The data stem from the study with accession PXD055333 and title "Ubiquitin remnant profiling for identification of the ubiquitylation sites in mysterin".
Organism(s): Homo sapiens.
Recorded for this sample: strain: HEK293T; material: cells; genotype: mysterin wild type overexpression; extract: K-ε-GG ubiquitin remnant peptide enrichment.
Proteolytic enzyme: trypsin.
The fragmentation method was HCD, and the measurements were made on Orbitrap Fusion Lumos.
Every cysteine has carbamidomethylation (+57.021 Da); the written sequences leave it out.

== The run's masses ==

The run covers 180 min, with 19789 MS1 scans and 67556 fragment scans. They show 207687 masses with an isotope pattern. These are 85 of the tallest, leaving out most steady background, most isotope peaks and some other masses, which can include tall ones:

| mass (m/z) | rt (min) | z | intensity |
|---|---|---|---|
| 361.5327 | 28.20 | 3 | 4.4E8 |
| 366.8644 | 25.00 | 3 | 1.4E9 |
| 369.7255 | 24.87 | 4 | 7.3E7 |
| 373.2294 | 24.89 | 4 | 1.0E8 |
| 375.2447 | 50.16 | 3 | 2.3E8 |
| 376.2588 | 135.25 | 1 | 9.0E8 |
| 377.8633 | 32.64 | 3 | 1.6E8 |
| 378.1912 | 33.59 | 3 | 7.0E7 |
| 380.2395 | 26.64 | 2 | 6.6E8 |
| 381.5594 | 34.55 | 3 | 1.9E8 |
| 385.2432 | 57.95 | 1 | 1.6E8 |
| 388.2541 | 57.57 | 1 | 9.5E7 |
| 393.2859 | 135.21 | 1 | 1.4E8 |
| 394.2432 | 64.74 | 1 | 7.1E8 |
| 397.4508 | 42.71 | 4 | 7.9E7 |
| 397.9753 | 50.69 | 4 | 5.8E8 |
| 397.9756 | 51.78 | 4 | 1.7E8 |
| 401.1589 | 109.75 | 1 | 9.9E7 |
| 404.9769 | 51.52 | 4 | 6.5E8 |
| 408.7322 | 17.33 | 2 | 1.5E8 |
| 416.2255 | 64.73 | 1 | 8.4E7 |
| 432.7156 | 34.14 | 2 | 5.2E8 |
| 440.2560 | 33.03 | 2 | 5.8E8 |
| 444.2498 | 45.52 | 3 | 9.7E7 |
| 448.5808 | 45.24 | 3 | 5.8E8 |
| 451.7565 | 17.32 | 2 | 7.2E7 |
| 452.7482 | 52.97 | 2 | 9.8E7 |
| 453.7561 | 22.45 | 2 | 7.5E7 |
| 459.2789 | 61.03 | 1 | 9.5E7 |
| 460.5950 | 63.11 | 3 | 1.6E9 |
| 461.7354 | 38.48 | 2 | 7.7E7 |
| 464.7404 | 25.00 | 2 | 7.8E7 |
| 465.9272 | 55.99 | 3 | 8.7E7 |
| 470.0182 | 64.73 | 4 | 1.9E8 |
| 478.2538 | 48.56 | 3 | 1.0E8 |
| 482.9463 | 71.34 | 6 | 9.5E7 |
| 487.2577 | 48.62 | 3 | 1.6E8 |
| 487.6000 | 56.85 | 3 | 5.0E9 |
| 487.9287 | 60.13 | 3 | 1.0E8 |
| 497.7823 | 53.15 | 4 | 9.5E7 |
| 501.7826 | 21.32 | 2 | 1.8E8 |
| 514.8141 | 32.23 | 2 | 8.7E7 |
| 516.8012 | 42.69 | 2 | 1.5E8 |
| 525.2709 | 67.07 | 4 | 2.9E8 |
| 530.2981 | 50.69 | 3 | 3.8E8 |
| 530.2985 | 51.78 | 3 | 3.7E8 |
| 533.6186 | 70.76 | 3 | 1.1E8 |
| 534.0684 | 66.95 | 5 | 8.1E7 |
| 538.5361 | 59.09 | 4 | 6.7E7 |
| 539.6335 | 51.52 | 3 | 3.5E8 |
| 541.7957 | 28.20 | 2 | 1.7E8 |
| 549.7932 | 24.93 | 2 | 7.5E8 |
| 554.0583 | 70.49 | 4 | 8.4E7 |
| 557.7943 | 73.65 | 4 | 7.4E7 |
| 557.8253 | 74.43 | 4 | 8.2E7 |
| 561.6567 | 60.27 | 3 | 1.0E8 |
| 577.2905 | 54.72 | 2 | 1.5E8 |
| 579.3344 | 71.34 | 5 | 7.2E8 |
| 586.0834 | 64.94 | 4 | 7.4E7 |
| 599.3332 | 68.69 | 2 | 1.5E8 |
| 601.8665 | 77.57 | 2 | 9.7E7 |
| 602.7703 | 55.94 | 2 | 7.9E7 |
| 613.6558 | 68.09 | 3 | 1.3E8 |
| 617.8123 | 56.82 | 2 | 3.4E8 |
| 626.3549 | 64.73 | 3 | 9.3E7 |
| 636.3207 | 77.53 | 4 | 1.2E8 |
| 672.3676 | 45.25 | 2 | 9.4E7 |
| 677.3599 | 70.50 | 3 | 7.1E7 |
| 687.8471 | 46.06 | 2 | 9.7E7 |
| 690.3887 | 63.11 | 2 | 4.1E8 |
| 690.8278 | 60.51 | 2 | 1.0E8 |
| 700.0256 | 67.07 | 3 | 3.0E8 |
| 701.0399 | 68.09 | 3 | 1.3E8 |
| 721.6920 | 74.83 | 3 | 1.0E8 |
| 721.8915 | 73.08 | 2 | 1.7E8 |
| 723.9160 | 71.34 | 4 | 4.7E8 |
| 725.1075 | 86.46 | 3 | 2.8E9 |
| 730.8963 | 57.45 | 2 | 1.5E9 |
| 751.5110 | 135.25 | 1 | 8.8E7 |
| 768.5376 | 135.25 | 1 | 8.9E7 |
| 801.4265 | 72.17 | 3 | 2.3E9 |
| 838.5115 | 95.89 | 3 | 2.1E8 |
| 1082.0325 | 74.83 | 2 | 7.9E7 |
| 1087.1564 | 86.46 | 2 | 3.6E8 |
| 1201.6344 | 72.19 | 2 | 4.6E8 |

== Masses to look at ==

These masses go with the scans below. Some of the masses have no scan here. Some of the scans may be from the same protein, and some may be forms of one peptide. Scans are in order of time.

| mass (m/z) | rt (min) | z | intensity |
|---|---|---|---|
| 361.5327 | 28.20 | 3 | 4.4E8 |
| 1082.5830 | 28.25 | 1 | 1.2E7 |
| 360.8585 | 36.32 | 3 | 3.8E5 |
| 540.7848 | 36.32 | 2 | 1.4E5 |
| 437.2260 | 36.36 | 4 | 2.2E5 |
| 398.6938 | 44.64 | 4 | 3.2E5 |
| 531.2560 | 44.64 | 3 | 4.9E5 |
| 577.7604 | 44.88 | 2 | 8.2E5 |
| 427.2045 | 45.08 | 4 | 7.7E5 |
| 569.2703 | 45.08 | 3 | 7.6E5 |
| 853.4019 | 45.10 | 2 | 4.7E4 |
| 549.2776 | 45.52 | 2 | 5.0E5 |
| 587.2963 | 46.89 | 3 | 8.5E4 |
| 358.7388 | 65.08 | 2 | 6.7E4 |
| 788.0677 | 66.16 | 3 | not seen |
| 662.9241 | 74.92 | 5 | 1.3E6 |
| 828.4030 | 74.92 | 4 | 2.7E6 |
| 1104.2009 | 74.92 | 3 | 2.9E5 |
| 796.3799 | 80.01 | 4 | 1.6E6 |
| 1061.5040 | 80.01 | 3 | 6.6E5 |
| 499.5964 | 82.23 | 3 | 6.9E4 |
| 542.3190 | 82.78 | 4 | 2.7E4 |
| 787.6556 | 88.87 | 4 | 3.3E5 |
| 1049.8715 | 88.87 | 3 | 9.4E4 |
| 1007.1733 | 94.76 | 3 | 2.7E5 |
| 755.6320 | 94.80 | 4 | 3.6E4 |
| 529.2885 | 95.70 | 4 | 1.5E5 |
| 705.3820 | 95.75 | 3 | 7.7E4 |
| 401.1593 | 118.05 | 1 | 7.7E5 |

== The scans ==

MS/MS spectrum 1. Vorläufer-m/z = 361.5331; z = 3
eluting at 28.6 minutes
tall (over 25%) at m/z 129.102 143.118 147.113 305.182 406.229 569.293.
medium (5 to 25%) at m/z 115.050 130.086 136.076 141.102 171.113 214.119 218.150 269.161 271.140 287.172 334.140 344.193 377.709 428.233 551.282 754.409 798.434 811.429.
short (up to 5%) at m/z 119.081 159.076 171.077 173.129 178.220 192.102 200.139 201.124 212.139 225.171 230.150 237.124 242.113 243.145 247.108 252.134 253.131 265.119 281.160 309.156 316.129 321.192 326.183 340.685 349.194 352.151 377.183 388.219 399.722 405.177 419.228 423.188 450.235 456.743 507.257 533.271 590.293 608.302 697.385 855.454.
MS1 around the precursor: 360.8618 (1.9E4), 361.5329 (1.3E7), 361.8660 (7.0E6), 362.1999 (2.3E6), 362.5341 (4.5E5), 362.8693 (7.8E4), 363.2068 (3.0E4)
Match: GIGTPQPDVAK 0.99
Peak assignments: y1-H2O 129.102, y1-NH3 130.086, a2 143.118, y1 147.113, b2 171.113, a3 200.139, y2-NH3 201.124, y2 218.150, y7²⁺ 377.709, y8-H2O²⁺ 419.228, y8²⁺ 428.233, y9²⁺ 456.743, PQPDVA internal 608.302, y7 754.409, y8 855.454

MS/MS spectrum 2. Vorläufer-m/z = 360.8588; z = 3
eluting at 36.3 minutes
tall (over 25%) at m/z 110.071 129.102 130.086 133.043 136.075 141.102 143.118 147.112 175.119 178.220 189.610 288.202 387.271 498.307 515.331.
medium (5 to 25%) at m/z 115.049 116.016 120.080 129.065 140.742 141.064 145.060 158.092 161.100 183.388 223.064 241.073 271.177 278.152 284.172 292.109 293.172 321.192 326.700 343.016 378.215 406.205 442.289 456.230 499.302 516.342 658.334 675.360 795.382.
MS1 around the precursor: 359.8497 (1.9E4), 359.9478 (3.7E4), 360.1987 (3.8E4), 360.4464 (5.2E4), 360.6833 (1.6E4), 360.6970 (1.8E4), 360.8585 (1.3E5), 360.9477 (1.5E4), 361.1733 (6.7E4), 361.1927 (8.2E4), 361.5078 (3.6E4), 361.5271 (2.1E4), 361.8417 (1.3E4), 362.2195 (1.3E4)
Match: K(gg)YCQVIR 0.99
Peak assignments: C(cam) immonium 133.043, Y immonium 136.075, y1-NH3 158.092, y1 175.119, y2-NH3 271.177, y2 288.202, a2 378.215, y3 387.271, b2 406.205, y4-NH3 498.307, y4 515.331, y5-NH3 658.334, y5 675.360

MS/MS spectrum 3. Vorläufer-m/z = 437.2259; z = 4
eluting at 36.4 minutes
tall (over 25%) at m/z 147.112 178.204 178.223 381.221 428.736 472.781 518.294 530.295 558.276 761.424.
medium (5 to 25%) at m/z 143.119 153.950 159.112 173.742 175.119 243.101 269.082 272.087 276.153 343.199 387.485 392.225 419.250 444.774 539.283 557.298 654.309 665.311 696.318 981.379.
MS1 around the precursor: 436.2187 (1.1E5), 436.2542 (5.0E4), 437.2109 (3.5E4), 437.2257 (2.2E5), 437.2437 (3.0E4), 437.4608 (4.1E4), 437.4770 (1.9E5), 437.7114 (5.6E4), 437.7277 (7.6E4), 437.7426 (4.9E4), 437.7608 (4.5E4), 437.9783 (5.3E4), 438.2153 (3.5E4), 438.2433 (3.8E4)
Match: KWQDEDGK(gg)KQLEK 0.45; else KWQDEDGKK(gg)QLEK 0.40
Peak assignments, taking the likeliest candidate: y1 147.112, y2 276.153, y7²⁺ 472.781, y8²⁺ 530.295, b4 558.276

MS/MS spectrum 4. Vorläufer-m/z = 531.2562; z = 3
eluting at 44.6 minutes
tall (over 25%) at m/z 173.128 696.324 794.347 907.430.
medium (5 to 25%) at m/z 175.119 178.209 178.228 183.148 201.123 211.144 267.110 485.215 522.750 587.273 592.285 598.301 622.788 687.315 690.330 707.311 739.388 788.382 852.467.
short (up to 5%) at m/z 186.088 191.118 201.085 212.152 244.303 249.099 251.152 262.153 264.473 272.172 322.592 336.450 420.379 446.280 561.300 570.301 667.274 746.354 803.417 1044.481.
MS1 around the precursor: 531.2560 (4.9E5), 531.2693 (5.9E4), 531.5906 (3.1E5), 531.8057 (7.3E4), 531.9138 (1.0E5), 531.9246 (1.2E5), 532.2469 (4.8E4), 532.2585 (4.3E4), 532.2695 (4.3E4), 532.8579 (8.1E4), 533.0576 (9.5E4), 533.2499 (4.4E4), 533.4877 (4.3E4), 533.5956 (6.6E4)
Match: TVFAEHISDECKR 0.99
Peak assignments: a2 173.128, y1 175.119, b2 201.123, EH-H2O internal 249.099, HI internal 251.152, EH internal 267.110, FAEH internal 485.215, y8²⁺ 522.750, y9²⁺ 587.273, y4 592.285, y10²⁺ 622.788, y11-H2O²⁺ 687.315, y11²⁺ 696.324, y5 707.311, y6 794.347, y7 907.430, y8 1044.481

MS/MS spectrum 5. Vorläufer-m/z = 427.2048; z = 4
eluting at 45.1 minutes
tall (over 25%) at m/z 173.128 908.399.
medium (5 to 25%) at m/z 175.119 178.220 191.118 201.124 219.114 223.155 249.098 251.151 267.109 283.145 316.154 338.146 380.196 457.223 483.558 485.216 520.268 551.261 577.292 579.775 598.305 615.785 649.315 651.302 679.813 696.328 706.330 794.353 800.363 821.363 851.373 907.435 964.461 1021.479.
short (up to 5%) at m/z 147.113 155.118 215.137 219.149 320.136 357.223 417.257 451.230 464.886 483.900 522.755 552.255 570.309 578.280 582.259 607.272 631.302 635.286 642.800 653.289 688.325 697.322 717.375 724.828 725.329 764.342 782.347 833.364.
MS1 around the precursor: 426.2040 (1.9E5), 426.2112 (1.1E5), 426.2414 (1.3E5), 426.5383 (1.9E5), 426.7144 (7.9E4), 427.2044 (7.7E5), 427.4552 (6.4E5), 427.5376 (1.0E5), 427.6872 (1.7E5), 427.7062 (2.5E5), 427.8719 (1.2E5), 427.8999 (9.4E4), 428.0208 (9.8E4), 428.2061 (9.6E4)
Against scan 4, the neutral mass is about 114.04 Da heavier. Recurring here: that scan's b2 and y1. Shifted by that mass, divided by the ion's charge: scan 4's y4 to 706.330, y5 to 821.363, y6 to 908.399, y7 to 1021.479, y8²⁺ to 579.775.
Match: TVFAEHISDECK(gg)R 0.99
Peak assignments: a2 173.128, y1 175.119, FA-CO internal 191.118, b2 201.124, FA internal 219.114, HI-CO internal 223.155, EH-H2O internal 249.098, HI internal 251.151, EH internal 267.109, ISD internal 316.154, AEH-H2O internal 320.136, AEH internal 338.146, EHI internal 380.196, y2 417.257, AEHI internal 451.230, FAEH internal 485.216, y3 577.292, y8²⁺ 579.775, y9-H2O²⁺ 635.286, y10²⁺ 679.813, y4-H2O 688.325, y4 706.330, y12-NH3²⁺ 794.353, y5 821.363, y6 908.399, y7 1021.479

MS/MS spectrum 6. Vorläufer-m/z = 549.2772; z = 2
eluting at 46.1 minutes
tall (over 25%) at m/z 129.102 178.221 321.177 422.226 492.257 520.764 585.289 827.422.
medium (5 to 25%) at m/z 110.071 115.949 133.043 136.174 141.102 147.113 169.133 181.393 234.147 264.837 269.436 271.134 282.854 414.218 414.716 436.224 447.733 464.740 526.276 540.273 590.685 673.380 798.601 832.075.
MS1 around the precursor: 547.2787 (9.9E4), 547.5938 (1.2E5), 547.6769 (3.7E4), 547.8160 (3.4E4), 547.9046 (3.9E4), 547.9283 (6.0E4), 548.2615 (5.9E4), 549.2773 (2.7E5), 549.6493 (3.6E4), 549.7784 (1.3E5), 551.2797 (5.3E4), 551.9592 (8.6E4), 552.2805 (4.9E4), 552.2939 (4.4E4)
Match: unidentified

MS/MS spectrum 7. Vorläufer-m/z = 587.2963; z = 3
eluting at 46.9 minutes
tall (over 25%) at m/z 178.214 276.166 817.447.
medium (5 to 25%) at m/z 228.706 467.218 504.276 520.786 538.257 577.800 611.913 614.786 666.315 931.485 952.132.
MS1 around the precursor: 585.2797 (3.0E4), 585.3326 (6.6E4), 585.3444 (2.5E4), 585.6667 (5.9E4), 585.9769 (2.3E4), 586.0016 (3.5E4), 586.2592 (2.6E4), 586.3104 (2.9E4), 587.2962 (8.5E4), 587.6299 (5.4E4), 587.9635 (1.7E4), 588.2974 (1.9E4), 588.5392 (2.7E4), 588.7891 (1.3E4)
Match: HESLAQYNAK(gg)LDTR 0.99
Peak assignments: y2 276.166, b4 467.218, y4 504.276, b5 538.257, b6 666.315, y6 817.447, y7 931.485

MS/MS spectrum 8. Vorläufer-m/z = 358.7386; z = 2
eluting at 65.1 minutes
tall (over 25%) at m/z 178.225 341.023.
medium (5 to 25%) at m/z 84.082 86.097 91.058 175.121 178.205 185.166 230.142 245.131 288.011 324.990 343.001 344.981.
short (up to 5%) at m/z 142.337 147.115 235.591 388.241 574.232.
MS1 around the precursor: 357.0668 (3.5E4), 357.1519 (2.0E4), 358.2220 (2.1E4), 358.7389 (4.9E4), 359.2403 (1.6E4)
Match: no peptide assigned

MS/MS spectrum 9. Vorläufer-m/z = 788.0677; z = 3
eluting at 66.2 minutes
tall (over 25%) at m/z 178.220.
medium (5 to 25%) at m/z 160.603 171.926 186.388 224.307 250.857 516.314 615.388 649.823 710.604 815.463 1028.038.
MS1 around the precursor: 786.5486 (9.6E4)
Match: YQQDQIVK(gg)EDSVEAVGAQLK 0.60
Peak assignments: y5 516.314, y6 615.388, y8 815.463

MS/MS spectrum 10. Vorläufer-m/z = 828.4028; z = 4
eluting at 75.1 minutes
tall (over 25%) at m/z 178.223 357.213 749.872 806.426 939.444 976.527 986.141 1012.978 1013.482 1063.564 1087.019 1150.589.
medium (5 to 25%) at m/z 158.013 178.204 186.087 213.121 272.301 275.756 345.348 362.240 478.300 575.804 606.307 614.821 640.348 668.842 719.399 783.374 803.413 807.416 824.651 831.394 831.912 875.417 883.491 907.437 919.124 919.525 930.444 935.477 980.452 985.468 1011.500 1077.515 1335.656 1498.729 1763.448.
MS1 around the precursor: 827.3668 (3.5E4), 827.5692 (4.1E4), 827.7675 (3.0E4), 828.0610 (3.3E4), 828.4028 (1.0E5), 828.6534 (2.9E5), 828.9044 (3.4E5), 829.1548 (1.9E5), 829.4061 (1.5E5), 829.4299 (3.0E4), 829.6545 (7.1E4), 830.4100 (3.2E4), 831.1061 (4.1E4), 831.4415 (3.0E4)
Match: KVEPWK(gg)EQFFESYYGQSSGLSLEDSKK 0.99
Peak assignments: GQ internal 186.087, b3 357.213, y3 362.240, y11²⁺ 575.804, y5 606.307, b5 640.348, y6 719.399, y14²⁺ 749.872, PWK(gg)EQ internal 783.374, y7 806.426, y15²⁺ 831.394, y8 919.525, y17-H2O²⁺ 930.444, y17²⁺ 939.444, y9 976.527, y24³⁺ 985.468, y18²⁺ 1012.978, y18²⁺ isotope 1013.482, y10 1063.564, y19-H2O²⁺ 1077.515, y11 1150.589, y13 1335.656, y14 1498.729

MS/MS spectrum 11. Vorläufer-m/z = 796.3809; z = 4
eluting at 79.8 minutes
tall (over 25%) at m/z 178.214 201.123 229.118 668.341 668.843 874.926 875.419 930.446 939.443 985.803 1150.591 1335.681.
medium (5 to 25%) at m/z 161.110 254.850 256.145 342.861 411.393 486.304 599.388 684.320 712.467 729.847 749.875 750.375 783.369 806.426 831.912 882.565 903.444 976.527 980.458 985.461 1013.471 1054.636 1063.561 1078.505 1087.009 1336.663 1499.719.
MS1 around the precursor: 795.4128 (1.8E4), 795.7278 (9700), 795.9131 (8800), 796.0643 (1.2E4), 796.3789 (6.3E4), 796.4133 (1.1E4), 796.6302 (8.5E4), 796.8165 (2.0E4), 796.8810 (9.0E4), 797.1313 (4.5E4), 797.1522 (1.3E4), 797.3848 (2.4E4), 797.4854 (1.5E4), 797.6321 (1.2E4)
Relative to scan 10, this peptide measures about 128.09 Da lighter. The peaks in common include that scan's y7, y9, y10, y11, y13, y14²⁺, y17²⁺ and y24³⁺. Moved by the same mass: that scan's b3 to 229.118 (b2 here).
Match: VEPWK(gg)EQFFESYYGQSSGLSLEDSKK 0.90
Peak assignments: a2 201.123, b2 229.118, y13²⁺ 668.341, y13²⁺ isotope 668.843, y14²⁺ 749.875, y14²⁺ isotope 750.375, y7 806.426, y16²⁺ 874.926, y17-H2O²⁺ 930.446, y17²⁺ 939.443, y9 976.527, y24³⁺ 985.461, y24³⁺ isotope 985.803, y10 1063.561, y11 1150.591, y13 1335.681

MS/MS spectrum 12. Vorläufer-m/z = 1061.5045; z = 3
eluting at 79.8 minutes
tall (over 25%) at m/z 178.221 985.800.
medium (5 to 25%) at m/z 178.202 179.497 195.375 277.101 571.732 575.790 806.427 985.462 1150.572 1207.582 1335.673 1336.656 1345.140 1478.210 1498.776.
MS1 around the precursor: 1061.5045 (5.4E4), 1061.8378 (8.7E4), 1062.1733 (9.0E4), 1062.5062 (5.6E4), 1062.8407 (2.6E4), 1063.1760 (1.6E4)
Same neutral mass as scan 11, at another charge and at about the same time. Shared peaks include scan 11's y7, y11, y13 and y24³⁺.
Match: VEPWK(gg)EQFFESYYGQSSGLSLEDSKK 0.60
Peak assignments: y11²⁺ 575.790, y7 806.427, y24³⁺ 985.462, y11 1150.572, y13 1335.673

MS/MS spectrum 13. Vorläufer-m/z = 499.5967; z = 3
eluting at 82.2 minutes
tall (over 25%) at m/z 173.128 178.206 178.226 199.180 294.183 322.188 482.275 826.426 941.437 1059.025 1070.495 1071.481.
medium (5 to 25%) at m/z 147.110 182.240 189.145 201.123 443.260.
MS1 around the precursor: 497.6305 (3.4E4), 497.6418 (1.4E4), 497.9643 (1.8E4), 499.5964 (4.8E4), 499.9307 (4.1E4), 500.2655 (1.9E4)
Match: LSLLEDFK(gg)DFR 0.99
Peak assignments: a2 173.128, b2 201.123, y2 322.188, y5 826.426, y6 941.437, y7 1070.495

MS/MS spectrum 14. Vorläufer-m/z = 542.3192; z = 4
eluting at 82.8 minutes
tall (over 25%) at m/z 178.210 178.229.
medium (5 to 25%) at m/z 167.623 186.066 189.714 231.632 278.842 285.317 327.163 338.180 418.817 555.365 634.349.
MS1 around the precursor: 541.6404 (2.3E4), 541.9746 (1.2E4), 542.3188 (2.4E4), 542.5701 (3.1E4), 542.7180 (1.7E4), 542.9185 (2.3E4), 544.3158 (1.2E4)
Match: KLALVFNIPLHQINQVYR 0.60
Peak assignments: y2 338.180, b10²⁺ 555.365, y10²⁺ 634.349

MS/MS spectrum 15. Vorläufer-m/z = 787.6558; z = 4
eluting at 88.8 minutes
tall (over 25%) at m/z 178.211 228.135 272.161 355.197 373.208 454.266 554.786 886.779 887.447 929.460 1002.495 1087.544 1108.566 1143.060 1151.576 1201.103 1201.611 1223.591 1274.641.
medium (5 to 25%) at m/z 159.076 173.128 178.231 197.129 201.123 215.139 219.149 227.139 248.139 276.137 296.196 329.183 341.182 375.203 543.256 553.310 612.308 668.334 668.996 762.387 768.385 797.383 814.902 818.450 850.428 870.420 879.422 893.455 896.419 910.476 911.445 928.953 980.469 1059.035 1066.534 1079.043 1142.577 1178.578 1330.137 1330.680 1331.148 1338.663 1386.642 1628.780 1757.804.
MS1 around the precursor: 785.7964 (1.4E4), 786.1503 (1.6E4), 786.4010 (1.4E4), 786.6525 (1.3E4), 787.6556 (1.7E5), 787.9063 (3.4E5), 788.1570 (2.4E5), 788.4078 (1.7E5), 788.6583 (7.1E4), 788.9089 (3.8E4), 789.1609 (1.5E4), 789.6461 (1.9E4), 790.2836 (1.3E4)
Match: SALTVQFVQGIFVEK(gg)YDPTIEDSYRK 0.99
Peak assignments: b2 159.076, TV-CO internal 173.128, LT-H2O internal 197.129, TV internal 201.123, LT internal 215.139, VQ internal 228.135, QF-CO internal 248.139, b3 272.161, QF internal 276.137, TVQ internal 329.183, b4-H2O 355.197, b4 373.208, VQF internal 375.203, b5-H2O 454.266, y4 553.310, y9²⁺ 554.786, y10²⁺ 612.308, y5 668.334, y6 797.383, y12²⁺ 814.902, y13-H2O²⁺ 870.420, y13²⁺ 879.422, y7 910.476, y14²⁺ 928.953, y14²⁺ isotope 929.460, y15²⁺ 1002.495, y16²⁺ 1059.035, y17-NH3²⁺ 1079.043, y17²⁺ 1087.544, y9 1108.566, y18-H2O²⁺ 1142.577, y18-NH3²⁺ 1143.060, y18²⁺ 1151.576, y19²⁺ 1201.103, y19²⁺ isotope 1201.611, y10 1223.591, y20²⁺ 1274.641, y21-NH3²⁺ 1330.137, y21²⁺ 1338.663, y11 1386.642, y12 1628.780

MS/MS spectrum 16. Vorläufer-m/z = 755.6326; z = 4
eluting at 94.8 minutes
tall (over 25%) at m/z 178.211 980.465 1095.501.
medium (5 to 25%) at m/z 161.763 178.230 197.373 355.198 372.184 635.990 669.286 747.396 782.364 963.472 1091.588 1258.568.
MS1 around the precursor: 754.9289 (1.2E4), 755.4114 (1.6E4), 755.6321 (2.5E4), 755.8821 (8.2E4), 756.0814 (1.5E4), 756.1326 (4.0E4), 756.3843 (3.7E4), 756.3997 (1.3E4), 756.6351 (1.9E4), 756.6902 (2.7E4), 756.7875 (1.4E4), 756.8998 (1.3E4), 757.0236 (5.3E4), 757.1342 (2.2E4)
Compared with scan 15, the neutral mass is about 128.09 Da lighter. Shifted by that mass: scan 15's y6 to 669.286 (y5 here), y9 to 980.465 (y8 here), y10 to 1095.501 (y9 here), y11 to 1258.568 (y10 here).
Match: SALTVQFVQGIFVEK(gg)YDPTIEDSYR 0.90
Peak assignments: b4-H2O 355.198, y5 669.286, b7 747.396, y6 782.364, y8 980.465, y9 1095.501, y10 1258.568

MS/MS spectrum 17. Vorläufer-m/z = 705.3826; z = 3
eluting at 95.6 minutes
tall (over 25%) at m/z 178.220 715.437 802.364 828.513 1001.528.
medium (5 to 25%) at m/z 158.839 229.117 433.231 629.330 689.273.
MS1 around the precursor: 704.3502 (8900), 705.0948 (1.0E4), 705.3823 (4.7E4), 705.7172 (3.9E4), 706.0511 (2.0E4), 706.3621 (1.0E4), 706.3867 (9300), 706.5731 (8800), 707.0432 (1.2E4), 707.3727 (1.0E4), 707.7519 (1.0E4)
Match: IDYCHLIEK(gg)LGGLVIEK 0.90
Peak assignments: b2 229.117, b5 689.273, y7 715.437, b6 802.364, y8 828.513

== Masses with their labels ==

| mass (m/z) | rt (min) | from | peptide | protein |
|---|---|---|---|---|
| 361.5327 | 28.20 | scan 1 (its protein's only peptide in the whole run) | GIGTPQPDVAK | ZHX2 (rests on one peptide) |
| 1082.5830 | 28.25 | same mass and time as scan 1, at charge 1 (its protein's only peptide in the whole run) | GIGTPQPDVAK | ZHX2 (rests on one peptide) |
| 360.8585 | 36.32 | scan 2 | K(gg)YCQVIR | RPL3 |
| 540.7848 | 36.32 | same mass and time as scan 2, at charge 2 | K(gg)YCQVIR | RPL3 |
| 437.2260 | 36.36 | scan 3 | KWQDEDGK(gg)KQLEK (site uncertain) | RPL3 |
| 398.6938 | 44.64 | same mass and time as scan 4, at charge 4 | TVFAEHISDECKR | RPL3 |
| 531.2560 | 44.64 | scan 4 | TVFAEHISDECKR | RPL3 |
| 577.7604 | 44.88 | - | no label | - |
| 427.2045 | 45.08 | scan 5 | TVFAEHISDECK(gg)R | RPL3 |
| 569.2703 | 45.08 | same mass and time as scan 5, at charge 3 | TVFAEHISDECK(gg)R | RPL3 |
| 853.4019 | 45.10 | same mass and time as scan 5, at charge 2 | TVFAEHISDECK(gg)R | RPL3 |
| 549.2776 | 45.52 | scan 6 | no label | - |
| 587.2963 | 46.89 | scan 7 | HESLAQYNAK(gg)LDTR | PIK3R2 |
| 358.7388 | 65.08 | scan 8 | no label | - |
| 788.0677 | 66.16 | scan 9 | YQQDQIVK(gg)EDSVEAVGAQLK (uncertain) | PIK3R2, if the peptide is right |
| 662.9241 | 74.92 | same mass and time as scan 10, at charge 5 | KVEPWK(gg)EQFFESYYGQSSGLSLEDSKK | ASXL2 |
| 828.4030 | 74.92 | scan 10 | KVEPWK(gg)EQFFESYYGQSSGLSLEDSKK | ASXL2 |
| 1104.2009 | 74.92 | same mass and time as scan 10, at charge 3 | KVEPWK(gg)EQFFESYYGQSSGLSLEDSKK | ASXL2 |
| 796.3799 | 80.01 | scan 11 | VEPWK(gg)EQFFESYYGQSSGLSLEDSKK | ASXL2 |
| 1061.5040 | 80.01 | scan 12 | VEPWK(gg)EQFFESYYGQSSGLSLEDSKK (uncertain) | ASXL2, if the peptide is right |
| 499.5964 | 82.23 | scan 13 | LSLLEDFK(gg)DFR | CEP128 |
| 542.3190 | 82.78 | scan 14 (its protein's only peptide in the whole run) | KLALVFNIPLHQINQVYR (uncertain) | UBP1, if the peptide is right (rests on one peptide) |
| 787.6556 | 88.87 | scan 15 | SALTVQFVQGIFVEK(gg)YDPTIEDSYRK | RAP1A (or a close relative) |
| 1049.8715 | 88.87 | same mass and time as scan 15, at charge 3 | SALTVQFVQGIFVEK(gg)YDPTIEDSYRK | RAP1A (or a close relative) |
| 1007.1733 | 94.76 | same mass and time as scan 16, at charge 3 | SALTVQFVQGIFVEK(gg)YDPTIEDSYR | RAP1A (or a close relative) |
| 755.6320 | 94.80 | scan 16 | SALTVQFVQGIFVEK(gg)YDPTIEDSYR | RAP1A (or a close relative) |
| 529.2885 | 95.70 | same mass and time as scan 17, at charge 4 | IDYCHLIEK(gg)LGGLVIEK | TOPBP1 |
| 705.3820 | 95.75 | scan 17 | IDYCHLIEK(gg)LGGLVIEK | TOPBP1 |
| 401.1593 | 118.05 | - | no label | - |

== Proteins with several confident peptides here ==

- Scans 2, 3, 4 and 5: 3 peptides of Large ribosomal subunit protein uL3 (RPL3, P39023). These scans cover residues 104-116, 136-148 and 155-161 of its 403 residues.
- Scans 10 and 11: 2 peptides of Putative Polycomb group protein ASXL2 (ASXL2, Q76L83). These scans cover residues 365-391 of its 1435 residues. Scan 12 may belong here too.
- Scans 15 and 16: 2 peptides of Ras-related protein Rap-1A (RAP1A, P62834). These scans cover residues 17-42 of its 184 residues. Each could also come from a close relative.